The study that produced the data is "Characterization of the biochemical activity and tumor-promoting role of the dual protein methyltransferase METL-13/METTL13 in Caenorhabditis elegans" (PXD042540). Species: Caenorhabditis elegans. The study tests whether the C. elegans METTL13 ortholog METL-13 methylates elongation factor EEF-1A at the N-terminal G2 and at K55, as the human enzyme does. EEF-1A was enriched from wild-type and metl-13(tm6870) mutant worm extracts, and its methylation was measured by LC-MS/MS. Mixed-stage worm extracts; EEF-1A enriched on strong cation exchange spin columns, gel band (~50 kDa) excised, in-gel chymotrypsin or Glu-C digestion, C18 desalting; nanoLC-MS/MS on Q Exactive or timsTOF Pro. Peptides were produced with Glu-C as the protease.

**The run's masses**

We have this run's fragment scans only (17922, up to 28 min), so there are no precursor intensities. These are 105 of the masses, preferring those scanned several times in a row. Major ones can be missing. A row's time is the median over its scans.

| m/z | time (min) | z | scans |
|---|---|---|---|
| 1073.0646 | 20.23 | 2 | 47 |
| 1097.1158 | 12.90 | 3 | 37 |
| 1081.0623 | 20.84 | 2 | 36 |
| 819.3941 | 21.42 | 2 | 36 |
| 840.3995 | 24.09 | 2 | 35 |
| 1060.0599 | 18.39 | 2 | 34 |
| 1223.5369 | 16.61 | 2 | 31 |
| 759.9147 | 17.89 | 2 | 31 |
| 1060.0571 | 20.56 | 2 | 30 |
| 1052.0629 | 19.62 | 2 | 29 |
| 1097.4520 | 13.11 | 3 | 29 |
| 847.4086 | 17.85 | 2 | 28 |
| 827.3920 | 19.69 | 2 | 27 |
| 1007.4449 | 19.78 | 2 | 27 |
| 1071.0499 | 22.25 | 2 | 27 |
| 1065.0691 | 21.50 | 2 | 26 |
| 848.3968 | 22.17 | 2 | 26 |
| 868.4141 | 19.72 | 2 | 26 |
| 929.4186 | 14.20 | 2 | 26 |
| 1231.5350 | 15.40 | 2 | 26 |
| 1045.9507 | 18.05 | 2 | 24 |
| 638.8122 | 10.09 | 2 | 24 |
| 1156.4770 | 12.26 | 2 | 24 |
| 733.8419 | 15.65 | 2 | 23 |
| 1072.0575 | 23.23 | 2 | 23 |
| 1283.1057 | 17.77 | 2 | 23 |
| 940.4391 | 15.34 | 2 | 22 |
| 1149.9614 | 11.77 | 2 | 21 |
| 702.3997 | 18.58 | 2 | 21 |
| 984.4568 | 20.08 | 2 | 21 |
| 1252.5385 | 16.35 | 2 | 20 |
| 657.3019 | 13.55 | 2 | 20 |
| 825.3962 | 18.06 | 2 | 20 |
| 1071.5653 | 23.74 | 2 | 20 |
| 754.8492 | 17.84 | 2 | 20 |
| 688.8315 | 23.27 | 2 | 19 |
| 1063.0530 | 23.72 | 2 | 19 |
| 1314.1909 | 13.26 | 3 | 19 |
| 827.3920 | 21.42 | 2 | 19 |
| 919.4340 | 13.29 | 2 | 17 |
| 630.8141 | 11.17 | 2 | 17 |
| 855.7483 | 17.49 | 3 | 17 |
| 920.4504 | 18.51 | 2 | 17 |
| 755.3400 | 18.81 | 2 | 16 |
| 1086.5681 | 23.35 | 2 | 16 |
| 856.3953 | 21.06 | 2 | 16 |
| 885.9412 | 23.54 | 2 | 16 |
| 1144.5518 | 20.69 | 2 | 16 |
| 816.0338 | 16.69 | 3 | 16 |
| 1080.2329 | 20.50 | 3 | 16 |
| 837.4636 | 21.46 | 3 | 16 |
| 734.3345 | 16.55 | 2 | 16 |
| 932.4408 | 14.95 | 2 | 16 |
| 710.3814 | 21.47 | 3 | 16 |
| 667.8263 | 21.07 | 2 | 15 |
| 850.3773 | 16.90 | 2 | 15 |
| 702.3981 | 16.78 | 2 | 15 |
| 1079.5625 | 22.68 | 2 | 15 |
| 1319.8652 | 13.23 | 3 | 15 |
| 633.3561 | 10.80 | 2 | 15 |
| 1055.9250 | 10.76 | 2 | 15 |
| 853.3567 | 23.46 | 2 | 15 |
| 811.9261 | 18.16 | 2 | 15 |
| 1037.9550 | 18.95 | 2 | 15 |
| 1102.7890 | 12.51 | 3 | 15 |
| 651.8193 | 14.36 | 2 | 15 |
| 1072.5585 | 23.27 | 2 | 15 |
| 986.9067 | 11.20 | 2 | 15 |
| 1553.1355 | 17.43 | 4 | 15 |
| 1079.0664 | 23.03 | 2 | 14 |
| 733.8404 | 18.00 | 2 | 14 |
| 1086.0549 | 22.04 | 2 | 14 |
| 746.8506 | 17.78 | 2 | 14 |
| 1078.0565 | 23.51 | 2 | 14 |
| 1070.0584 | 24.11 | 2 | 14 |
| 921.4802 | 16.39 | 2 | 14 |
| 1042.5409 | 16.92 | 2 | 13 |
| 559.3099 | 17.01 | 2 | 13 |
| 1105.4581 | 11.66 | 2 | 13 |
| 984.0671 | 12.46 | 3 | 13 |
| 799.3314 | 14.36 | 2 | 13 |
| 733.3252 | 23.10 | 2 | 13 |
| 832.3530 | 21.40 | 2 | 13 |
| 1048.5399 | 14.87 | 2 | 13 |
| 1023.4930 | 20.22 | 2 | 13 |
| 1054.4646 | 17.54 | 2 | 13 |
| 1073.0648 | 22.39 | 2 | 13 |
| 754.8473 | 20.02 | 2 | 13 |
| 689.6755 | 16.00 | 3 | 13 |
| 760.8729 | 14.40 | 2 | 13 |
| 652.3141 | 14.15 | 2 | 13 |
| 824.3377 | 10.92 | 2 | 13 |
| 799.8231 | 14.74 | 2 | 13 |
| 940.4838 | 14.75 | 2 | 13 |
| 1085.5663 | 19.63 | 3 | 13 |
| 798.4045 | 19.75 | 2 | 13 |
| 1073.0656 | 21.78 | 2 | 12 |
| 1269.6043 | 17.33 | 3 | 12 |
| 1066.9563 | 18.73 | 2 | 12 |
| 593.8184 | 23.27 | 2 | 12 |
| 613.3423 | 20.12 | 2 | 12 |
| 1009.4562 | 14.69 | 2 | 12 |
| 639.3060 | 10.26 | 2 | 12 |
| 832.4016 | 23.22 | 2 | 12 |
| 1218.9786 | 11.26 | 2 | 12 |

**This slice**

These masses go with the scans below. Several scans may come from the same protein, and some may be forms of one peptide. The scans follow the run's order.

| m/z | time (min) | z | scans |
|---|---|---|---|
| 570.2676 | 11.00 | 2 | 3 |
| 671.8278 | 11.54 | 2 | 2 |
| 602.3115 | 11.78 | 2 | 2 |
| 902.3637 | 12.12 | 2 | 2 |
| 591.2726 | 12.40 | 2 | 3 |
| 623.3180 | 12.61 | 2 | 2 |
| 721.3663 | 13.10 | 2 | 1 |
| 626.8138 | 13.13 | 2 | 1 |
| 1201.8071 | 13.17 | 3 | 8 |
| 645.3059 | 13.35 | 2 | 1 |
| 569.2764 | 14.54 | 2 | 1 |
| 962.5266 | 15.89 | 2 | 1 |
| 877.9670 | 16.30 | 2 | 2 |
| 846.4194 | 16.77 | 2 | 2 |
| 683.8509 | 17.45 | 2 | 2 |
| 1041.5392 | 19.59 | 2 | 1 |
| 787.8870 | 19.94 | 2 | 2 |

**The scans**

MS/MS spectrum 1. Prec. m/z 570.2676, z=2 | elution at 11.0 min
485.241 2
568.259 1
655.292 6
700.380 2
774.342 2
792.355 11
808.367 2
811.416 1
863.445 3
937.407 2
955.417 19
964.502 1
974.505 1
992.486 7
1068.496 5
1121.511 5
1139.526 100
Likeliest peptide: ALYHSKYEE [0.99]
Source protein: Keratin, type II cytoskeletal 2 epidermal (KRT2, P35908, Homo sapiens) (or a close relative), a common contaminant
Peaks accounted for: y7 = 955.417, y6 = 792.355, b8 = 992.486, y5 = 655.292, y8 = 1068.496, b7 = 863.445, b6 = 700.380, b4 = 485.241, y7-H2O = 937.407, y6-H2O = 774.342, y4 = 568.259

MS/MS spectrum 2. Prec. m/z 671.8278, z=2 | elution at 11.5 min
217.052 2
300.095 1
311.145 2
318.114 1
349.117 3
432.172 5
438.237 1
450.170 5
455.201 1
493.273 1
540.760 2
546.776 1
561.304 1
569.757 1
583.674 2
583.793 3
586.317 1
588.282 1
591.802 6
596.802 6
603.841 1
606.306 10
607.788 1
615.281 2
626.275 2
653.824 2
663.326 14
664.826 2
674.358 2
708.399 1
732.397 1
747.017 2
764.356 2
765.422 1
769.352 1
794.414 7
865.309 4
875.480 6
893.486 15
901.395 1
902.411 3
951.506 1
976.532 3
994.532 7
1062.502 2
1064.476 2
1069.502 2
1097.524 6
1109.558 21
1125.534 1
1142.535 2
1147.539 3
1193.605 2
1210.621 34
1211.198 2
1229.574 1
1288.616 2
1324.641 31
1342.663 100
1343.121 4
Likeliest peptide: ISQIHQSVTDTN [0.99]
Source protein: Keratin, type II cytoskeletal 2 epidermal (KRT2, P35908, Homo sapiens) (or a close relative), a common contaminant
Peaks accounted for: prec = 1342.663, b11 = 1210.621, b10 = 1109.558, b8 = 893.486, prec-NH3 2+ = 663.326, b9 = 994.532, b7 = 794.414, b11-H2O 2+ = 596.802, b8-H2O = 875.480, y4-H2O = 432.172, b9-H2O = 976.532, y11 2+ = 615.281, y10 = 1142.535, y7 = 764.356, b8-H2O 2+ = 438.237, y11 = 1229.574, y8 = 901.395, b5-H2O = 561.304, y10-NH3 = 1125.534, b10-NH3 2+ = 546.776

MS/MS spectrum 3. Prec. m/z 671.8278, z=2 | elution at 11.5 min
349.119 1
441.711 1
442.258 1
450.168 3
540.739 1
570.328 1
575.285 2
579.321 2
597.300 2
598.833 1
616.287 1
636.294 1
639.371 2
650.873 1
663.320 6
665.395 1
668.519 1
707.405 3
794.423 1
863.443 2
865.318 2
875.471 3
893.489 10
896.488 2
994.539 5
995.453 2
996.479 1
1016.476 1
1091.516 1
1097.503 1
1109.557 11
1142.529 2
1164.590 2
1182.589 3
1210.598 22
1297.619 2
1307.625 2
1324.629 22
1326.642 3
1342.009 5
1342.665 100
Same precursor as scan 2 and at about the same time. The peaks in common include that scan's b7, b8, b9, b10, b11 and y10.
Likeliest peptide: ISQIHQSVTDTN [0.99]
Source protein: Keratin, type II cytoskeletal 2 epidermal (KRT2, P35908, Homo sapiens) (or a close relative), a common contaminant
Peaks accounted for: prec = 1342.665, b11 = 1210.598, b10 = 1109.557, b8 = 893.489, prec-NH3 2+ = 663.320, b9 = 994.539, b8-H2O = 875.471, y10 = 1142.529, b11-NH3 2+ = 597.300, b5 = 579.321, y9-H2O = 996.479, b4 = 442.258, y6 = 636.294, b7 = 794.423

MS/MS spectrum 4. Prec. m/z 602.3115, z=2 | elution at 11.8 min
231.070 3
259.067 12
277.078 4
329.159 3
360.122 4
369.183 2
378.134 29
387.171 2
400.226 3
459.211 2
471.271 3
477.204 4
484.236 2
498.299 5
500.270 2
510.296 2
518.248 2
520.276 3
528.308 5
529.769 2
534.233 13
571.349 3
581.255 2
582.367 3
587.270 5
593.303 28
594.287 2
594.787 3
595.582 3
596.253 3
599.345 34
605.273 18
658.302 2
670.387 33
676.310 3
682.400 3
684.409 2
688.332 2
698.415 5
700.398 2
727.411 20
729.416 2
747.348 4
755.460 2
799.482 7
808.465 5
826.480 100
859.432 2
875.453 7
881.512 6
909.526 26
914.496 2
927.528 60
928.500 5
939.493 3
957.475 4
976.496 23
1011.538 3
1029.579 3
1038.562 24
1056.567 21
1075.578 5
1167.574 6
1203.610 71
Likeliest peptide: GAVTKAAAGVTEE [0.99]
Source protein: Uterine Lumin Expressed/locailized (ule-3, Q18947)
Peaks accounted for: b10 = 826.480, b11 = 927.528, b7 = 599.345, b8 = 670.387, prec-H2O 2+ = 593.303, b11-H2O = 909.526, b12-H2O = 1038.562, y10 = 976.496, b12 = 1056.567, b9 = 727.411, y6 = 605.273, y5 = 534.233, y9 = 875.453, y11 = 1075.578, y6-H2O = 587.270, b10-H2O = 808.465, b6 = 528.308, y8 = 747.348, y7 = 676.310, b12-NH3 2+ = 520.276, b6-H2O = 510.296, y11-NH3 2+ = 529.769, y7-H2O = 658.302, y4-H2O = 459.211

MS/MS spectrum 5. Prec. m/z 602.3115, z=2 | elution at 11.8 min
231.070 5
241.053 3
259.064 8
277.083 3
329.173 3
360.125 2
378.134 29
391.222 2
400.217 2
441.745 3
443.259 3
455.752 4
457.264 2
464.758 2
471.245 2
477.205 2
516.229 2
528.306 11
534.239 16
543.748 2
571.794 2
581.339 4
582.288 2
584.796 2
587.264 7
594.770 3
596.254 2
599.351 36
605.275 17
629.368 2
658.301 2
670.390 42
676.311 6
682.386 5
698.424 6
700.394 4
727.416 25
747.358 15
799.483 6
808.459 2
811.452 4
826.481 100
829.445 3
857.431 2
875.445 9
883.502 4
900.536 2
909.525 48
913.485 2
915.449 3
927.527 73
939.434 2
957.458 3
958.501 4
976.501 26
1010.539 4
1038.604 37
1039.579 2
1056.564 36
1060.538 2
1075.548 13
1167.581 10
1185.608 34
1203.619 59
The same precursor as scan 4 and at about the same time. Recurring here: that scan's b11, b12, y5, y6, y7, y8, y9 and y10.
Likeliest peptide: GAVTKAAAGVTEE [0.99]
Source protein: Uterine Lumin Expressed/locailized (ule-3, Q18947)
Peaks accounted for: b10 = 826.481, b11 = 927.527, prec = 1203.619, b11-H2O = 909.525, b8 = 670.390, b12 = 1056.564, b7 = 599.351, y10 = 976.501, b9 = 727.416, y6 = 605.275, y5 = 534.239, y8 = 747.358, y11 = 1075.548, b6 = 528.306, y9 = 875.445, y6-H2O = 587.264, y7 = 676.311, y10-H2O = 958.501, b11-NH3 2+ = 455.752, b7-H2O = 581.339, y5-H2O = 516.229, y7-H2O = 658.301, b10-H2O = 808.459, y9-H2O = 857.431

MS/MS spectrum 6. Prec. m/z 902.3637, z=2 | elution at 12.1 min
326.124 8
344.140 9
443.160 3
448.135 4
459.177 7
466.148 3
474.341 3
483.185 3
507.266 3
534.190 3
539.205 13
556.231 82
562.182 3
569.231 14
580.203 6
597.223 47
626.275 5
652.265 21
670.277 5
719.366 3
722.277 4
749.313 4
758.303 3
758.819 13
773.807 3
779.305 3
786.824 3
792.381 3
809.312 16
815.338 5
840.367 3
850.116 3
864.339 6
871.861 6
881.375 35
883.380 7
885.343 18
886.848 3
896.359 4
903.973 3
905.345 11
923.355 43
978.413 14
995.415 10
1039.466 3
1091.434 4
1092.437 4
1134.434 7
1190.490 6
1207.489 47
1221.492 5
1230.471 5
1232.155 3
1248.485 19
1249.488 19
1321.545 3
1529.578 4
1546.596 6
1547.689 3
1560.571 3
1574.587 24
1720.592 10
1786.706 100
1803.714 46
Likeliest peptide: unidentified

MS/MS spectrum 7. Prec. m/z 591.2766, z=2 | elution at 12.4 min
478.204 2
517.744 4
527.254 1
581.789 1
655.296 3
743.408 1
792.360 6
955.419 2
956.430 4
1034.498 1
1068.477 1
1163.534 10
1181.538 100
Likeliest peptide: (ac)-ALYHSKYEE [0.35] or something else [0.65]
Source protein: Keratin, type II cytoskeletal 2 epidermal (KRT2, P35908, Homo sapiens) (or a close relative), a common contaminant, if the peptide is right
Peaks accounted for: y6 = 792.360, b8 2+ = 517.744, y5 = 655.296, y7 2+ = 478.204, y7 = 955.419, b4 = 527.254, b8 = 1034.498

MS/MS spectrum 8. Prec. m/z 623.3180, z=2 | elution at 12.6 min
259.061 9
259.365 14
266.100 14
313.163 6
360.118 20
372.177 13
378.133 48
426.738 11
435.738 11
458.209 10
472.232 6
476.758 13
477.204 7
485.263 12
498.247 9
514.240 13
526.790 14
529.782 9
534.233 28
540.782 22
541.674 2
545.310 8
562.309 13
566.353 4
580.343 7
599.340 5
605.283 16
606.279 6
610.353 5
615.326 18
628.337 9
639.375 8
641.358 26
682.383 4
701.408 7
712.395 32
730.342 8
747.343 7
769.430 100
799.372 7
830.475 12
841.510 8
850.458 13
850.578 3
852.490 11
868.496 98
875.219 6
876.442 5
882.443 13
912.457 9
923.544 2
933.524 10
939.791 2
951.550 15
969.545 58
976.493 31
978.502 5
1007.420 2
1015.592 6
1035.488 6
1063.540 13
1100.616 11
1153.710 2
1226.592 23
Compared with scan 4, this peptide measures about 42.01 Da heavier. Shared peaks include scan 4's y5, y6, y8 and y10. Shifted by that mass: that scan's b7 to 641.358, b8 to 712.395, b9 to 769.430, b10 to 868.496, b11 to 969.545.
Likeliest peptide: (ac)-GAVTKAAAGVTEE [0.60] or something else [0.40]
Source protein: Uterine Lumin Expressed/locailized (ule-3, Q18947), if the peptide is right
Peaks accounted for: b9 = 769.430, b10 = 868.496, b11 = 969.545, b8 = 712.395, y10 = 976.493, y5 = 534.233, b7 = 641.358, b12-H2O 2+ = 540.782, y6 = 605.283, b11-NH3 2+ = 476.758, b11 2+ = 485.263, y11-NH3 2+ = 529.782, y8 = 747.343

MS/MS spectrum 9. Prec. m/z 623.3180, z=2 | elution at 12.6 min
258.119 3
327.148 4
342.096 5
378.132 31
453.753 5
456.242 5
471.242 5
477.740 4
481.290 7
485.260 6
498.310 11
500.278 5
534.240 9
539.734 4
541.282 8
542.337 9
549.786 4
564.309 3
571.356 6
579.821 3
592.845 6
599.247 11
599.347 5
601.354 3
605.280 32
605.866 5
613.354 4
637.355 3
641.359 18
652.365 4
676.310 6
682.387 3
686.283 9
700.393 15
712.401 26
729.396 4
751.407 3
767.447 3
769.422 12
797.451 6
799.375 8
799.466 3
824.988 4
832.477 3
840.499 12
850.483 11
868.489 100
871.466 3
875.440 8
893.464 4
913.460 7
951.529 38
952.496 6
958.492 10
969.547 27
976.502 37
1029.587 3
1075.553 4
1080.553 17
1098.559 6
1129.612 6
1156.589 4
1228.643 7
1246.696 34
Likeliest peptide: (ac)-GAVTKAAAGVTEE [0.50] or something else [0.50]
Source protein: Uterine Lumin Expressed/locailized (ule-3, Q18947), if the peptide is right
Peaks accounted for: b10 = 868.489, b11-H2O = 951.529, y10 = 976.502, y6 = 605.280, b11 = 969.547, b8 = 712.401, b7 = 641.359, b12-H2O = 1080.553, b9 = 769.422, b10-H2O = 850.483, y10-H2O = 958.492, y5 = 534.240, b12-NH3 2+ = 541.282, y9 = 875.440, b11-NH3 = 952.496, y7 = 676.310, b12 = 1098.559, y11 = 1075.553, b12 2+ = 549.786, b9-H2O = 751.407

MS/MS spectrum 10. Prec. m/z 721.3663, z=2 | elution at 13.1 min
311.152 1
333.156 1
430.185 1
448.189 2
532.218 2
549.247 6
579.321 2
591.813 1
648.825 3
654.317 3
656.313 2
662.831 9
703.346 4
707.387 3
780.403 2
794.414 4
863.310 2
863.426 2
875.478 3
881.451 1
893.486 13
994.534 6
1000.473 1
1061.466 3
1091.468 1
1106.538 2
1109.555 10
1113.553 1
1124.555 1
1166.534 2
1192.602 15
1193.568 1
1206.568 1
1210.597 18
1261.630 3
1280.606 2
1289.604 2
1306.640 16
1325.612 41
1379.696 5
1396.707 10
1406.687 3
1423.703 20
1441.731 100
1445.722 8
Against scan 2, this peptide measures about 99.08 Da heavier. The peaks in common include scan 2's b7, b8, b9, b10 and b11. Moved by the same mass: that scan's y7 to 863.426 (y8 here), y8 to 1000.473 (y9 here).
Likeliest peptide: ISQIHQSVTDTNV [0.99]
Source protein: Keratin, type II cytoskeletal 2 epidermal (KRT2, P35908, Homo sapiens) (or a close relative), a common contaminant
Peaks accounted for: prec = 1441.731, b11 = 1210.597, b12-H2O = 1306.640, b11-H2O = 1192.602, b8 = 893.486, b10 = 1109.555, b12 2+ = 662.831, b9 = 994.534, y5 = 549.247, b7 = 794.414, b8-H2O = 875.478, b6 = 707.387, b12-NH3 2+ = 654.317, y12-NH3 2+ = 656.313, b5 = 579.321, y8 = 863.426, y5-NH3 = 532.218, b11-NH3 = 1193.568, y9 = 1000.473, y10 = 1113.553, y4-H2O = 430.185

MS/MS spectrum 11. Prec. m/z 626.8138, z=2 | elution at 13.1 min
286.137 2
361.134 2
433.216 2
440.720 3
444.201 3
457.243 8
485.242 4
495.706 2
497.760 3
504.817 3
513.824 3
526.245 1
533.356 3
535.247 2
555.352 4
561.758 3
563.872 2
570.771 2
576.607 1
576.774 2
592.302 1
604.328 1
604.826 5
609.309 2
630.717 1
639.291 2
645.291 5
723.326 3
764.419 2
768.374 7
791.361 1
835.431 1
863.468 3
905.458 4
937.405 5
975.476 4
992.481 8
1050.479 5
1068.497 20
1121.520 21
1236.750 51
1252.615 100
Against scan 1, this peptide measures about 113.09 Da heavier. The peaks in common include that scan's b4 and b8. Moved by the same mass: scan 1's y5 to 768.374 (y6 here), y7 to 1068.497 (y8 here).
Likeliest peptide: ALYHSKYEEL [0.80] or something else [0.20]
Source protein: Keratin, type II cytoskeletal 2 epidermal (KRT2, P35908, Homo sapiens) (or a close relative), a common contaminant, if the peptide is right
Peaks accounted for: prec = 1252.615, b9 = 1121.520, y8 = 1068.497, b8 = 992.481, y6 = 768.374, y8-H2O = 1050.479, b4 = 485.242, y8-NH3 2+ = 526.245

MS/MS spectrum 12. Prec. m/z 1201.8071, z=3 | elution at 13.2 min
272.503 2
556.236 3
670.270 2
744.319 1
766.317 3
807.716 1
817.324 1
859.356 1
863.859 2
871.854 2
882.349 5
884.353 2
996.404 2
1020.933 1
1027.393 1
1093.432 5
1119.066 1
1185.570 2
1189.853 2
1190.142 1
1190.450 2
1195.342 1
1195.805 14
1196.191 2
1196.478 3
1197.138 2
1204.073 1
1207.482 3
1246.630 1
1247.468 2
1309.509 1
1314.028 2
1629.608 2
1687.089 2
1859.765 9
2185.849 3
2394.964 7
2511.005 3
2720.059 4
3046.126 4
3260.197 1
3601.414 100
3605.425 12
Likeliest peptide: none found

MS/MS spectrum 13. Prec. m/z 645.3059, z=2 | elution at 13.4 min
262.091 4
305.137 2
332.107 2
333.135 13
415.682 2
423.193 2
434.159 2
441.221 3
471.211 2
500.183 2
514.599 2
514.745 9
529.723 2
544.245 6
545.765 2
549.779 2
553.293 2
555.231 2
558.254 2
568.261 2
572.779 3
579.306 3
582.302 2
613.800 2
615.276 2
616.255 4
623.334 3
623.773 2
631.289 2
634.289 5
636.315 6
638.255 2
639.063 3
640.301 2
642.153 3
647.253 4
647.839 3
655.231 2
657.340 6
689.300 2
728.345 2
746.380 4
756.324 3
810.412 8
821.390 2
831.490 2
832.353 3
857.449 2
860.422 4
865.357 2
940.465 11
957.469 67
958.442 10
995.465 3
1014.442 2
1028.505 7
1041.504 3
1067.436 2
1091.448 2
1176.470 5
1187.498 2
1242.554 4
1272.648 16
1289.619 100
Likeliest peptide: GGFAPNIQDNKE [0.90]
Source protein: Enolase (enol-1, Q27527)
Peaks accounted for: prec = 1289.619, y8 = 957.469, y9 2+ = 514.745, y9 = 1028.505, b6 = 544.245, prec-H2O 2+ = 636.315, b7 = 657.340, y7 = 860.422, y5-NH3 = 616.255, y6 = 746.380, b7-NH3 = 640.301, y5-H2O = 615.276, y6-H2O = 728.345

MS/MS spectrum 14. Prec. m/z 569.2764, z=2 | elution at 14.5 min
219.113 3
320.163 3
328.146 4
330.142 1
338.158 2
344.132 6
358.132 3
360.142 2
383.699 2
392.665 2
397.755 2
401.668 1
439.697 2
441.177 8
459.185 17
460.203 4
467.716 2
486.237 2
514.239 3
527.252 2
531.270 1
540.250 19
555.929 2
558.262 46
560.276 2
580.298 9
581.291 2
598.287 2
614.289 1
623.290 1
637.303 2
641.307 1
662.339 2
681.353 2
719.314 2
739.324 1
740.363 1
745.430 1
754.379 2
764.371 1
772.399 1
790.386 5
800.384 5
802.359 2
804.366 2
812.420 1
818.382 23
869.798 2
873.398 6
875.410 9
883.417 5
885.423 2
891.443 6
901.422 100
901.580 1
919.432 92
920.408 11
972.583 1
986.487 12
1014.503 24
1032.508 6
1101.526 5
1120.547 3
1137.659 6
Likeliest peptide: none found

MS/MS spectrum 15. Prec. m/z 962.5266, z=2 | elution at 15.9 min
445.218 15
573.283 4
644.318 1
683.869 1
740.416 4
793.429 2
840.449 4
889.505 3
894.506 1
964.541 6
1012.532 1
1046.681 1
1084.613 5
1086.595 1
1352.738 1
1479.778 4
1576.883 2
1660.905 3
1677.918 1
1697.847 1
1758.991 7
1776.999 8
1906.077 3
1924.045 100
Likeliest peptide: ILIGSDGQKTAPVAQPTVE [0.99]
Source protein: Incenp-like protein ICP-1 (icp-1, G5EE37)
Peaks accounted for: prec = 1924.045, b18 = 1776.999, b18-H2O = 1758.991, b11 = 1084.613, y5 = 573.283, b15 2+ = 740.416, y8 = 840.449, b17-NH3 = 1660.905, b16 = 1576.883, b17 = 1677.918, y6 = 644.318, y10 = 1012.532, b9-H2O = 894.506, y17 = 1697.847

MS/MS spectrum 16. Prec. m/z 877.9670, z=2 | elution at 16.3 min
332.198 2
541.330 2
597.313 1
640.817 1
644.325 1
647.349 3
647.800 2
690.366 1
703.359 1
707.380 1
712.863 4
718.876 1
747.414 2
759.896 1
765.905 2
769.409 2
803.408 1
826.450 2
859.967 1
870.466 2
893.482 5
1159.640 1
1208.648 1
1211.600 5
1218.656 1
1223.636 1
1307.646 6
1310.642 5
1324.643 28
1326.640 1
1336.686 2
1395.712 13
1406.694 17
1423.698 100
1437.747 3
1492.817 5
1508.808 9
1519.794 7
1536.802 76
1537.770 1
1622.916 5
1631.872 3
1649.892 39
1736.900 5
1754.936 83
Likeliest peptide: ISQIHQSVTDTNVILS [0.90]
Source protein: Keratin, type II cytoskeletal 2 epidermal (KRT2, P35908, Homo sapiens) (or a close relative), a common contaminant
Peaks accounted for: b13 = 1423.698, b14 = 1536.802, b15 = 1649.892, b12 = 1324.643, b13-NH3 = 1406.694, a13 = 1395.712, a14 = 1508.808, b14-NH3 = 1519.794, b8 = 893.482, b15-H2O = 1631.872, b13-H2O 2+ = 703.359, y14-NH3 = 1537.770, b6-NH3 = 690.366, b14-H2O 2+ = 759.896, b6 = 707.380

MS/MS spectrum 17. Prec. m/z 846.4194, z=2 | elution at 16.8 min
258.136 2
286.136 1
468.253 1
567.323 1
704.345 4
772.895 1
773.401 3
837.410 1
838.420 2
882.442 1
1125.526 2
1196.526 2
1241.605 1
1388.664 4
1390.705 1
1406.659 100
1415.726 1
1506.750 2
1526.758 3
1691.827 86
Likeliest peptide: WVPIADQKTQFTEE [0.90]
Source protein: DNA-directed RNA polymerases I and III subunit RPAC1 (rpac-40, Q9UAY9)
Peaks accounted for: y12 = 1406.659, y12-H2O = 1388.664, b13-H2O = 1526.758, y10 = 1196.526, y9 = 1125.526, b12 = 1415.726, b13 2+ = 772.895, b5 = 567.323, prec-H2O 2+ = 837.410

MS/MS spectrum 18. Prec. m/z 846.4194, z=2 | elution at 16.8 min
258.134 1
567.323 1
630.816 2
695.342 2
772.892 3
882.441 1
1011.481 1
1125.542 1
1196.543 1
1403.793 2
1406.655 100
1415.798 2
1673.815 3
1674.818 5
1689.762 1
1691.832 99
The same precursor as scan 17 and at about the same time. The peaks in common include that scan's b5, b13 2+, y10 and y12.
Likeliest peptide: WVPIADQKTQFTEE [0.90]
Source protein: DNA-directed RNA polymerases I and III subunit RPAC1 (rpac-40, Q9UAY9)
Peaks accounted for: y12 = 1406.655, prec = 1691.832, b13 2+ = 772.892, y12-NH3 2+ = 695.342, y10 = 1196.543, b5 = 567.323

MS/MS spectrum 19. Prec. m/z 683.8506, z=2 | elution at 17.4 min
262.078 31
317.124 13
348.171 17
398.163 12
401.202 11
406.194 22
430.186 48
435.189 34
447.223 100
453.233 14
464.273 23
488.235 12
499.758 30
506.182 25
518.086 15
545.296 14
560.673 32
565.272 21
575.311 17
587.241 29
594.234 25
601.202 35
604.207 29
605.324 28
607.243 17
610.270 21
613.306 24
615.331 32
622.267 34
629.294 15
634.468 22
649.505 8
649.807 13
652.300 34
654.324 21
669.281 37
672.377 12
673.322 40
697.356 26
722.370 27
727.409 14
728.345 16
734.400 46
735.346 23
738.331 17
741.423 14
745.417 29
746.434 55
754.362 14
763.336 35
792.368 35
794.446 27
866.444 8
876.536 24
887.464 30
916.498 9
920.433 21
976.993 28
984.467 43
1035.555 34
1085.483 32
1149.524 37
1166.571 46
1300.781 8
Likeliest peptide: TVFVQGISTTANE [0.90]
Source protein: RNA-binding protein FUS (fust-1, Q18265)
Peaks accounted for: y11 = 1166.571, y11-NH3 = 1149.524, y8 = 792.368, y6 = 622.267, b7 = 745.417, y7 = 735.346, y9 = 920.433, b5 = 575.311, b7-H2O = 727.409

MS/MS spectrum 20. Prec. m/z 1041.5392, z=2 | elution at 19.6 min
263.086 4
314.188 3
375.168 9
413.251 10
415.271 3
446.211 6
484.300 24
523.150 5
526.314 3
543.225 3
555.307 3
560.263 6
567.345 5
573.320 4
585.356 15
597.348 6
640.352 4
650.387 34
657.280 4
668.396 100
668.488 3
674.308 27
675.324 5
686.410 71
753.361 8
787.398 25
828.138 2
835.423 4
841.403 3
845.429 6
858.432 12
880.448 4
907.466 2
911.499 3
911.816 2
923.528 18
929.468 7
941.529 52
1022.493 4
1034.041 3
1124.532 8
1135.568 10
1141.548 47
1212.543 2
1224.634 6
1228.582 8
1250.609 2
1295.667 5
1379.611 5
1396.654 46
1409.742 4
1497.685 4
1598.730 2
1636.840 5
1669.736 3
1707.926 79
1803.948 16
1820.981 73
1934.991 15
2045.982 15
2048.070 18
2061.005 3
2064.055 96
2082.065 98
Likeliest peptide: VITVATTPASPDAALNNAINE [0.99]
Source protein: Uterine Lumin Expressed/locailized (ule-3, Q18947)
Peaks accounted for: b7-H2O = 668.396, prec = 2082.065, b19 = 1820.981, b7 = 686.410, b10 = 941.529, y11 = 1141.548, y14 = 1396.654, y6 = 674.308, y7 = 787.398, b10-H2O = 923.528, b19-NH3 = 1803.948, b6 = 585.356, b20 = 1934.991, y8 = 858.432, y12 = 1228.582, y11-NH3 = 1124.532, y9 = 929.468, y5 = 560.263, b13 = 1224.634, b14 = 1295.667, b6-H2O = 567.345, b17 = 1636.840, y6-NH3 = 657.280, y8-NH3 = 841.403

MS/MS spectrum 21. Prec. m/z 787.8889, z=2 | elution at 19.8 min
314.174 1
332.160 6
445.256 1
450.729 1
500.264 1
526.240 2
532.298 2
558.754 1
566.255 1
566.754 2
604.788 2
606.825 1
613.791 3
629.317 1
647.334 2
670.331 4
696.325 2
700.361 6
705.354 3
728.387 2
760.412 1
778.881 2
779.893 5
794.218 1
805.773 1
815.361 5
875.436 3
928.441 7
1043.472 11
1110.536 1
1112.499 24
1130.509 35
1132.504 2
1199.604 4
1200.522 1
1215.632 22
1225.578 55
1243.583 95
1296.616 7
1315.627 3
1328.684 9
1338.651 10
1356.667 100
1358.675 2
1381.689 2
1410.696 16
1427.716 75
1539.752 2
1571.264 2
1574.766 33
Likeliest peptide: DNNRSLDLDSIIAE [0.85] or something else [0.15]
Peaks accounted for: b12 = 1356.667, b11 = 1243.583, b13 = 1427.716, b11-H2O = 1225.578, b10 = 1130.509, prec = 1574.766, b10-H2O = 1112.499, b13-NH3 = 1410.696, b9 = 1043.472, b12-H2O = 1338.651, y12-NH3 = 1328.684, b8 = 928.441, b7 = 815.361, b12-NH3 2+ = 670.331, b13-H2O 2+ = 705.354, y8 = 875.436, b11-NH3 2+ = 613.791, y6 = 647.334, y5 = 532.298, prec-H2O 2+ = 778.881, y6-H2O = 629.317, y7 = 760.412, y3-H2O = 314.174

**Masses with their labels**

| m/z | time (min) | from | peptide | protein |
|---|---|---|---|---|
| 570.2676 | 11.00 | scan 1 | ALYHSKYEE | KRT2 of Homo sapiens (or a close relative), a contaminant |
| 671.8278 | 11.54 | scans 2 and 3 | ISQIHQSVTDTN | KRT2 of Homo sapiens (or a close relative), a contaminant |
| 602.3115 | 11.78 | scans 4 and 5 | GAVTKAAAGVTEE | ule-3 |
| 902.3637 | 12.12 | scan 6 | unknown | - |
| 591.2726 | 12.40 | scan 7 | (ac)-ALYHSKYEE (only a guess) | KRT2 of Homo sapiens (or a close relative), a contaminant, if the peptide is right |
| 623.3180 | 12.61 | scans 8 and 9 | (ac)-GAVTKAAAGVTEE (uncertain) | ule-3, if the peptide is right |
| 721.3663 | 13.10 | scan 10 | ISQIHQSVTDTNV | KRT2 of Homo sapiens (or a close relative), a contaminant |
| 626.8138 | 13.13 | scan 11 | ALYHSKYEEL (uncertain) | KRT2 of Homo sapiens (or a close relative), a contaminant, if the peptide is right |
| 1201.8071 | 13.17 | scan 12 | unknown | - |
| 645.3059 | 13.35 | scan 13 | GGFAPNIQDNKE | enol-1 |
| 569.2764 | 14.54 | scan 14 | unknown | - |
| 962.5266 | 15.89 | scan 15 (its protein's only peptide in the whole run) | ILIGSDGQKTAPVAQPTVE | icp-1 (rests on one peptide) |
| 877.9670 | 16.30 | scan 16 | ISQIHQSVTDTNVILS | KRT2 of Homo sapiens (or a close relative), a contaminant |
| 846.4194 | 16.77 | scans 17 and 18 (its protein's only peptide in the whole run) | WVPIADQKTQFTEE | rpac-40 (rests on one peptide) |
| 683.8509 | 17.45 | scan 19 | TVFVQGISTTANE | fust-1 |
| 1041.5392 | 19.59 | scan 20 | VITVATTPASPDAALNNAINE | ule-3 |
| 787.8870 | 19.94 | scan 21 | DNNRSLDLDSIIAE | - |

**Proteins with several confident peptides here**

- Scans 1, 2, 3, 10 and 16: 4 peptides of Keratin, type II cytoskeletal 2 epidermal (KRT2, P35908, Homo sapiens), a common contaminant. These scans cover residues 321-336 and 369-377 of its 639 residues. Scans 7 and 11 may belong here too.
- Scans 4, 5 and 20: 2 peptides of Uterine Lumin Expressed/locailized (ule-3, Q18947). These scans cover residues 271-283 and 288-308 of its 317 residues. Scans 8 and 9 may belong here too.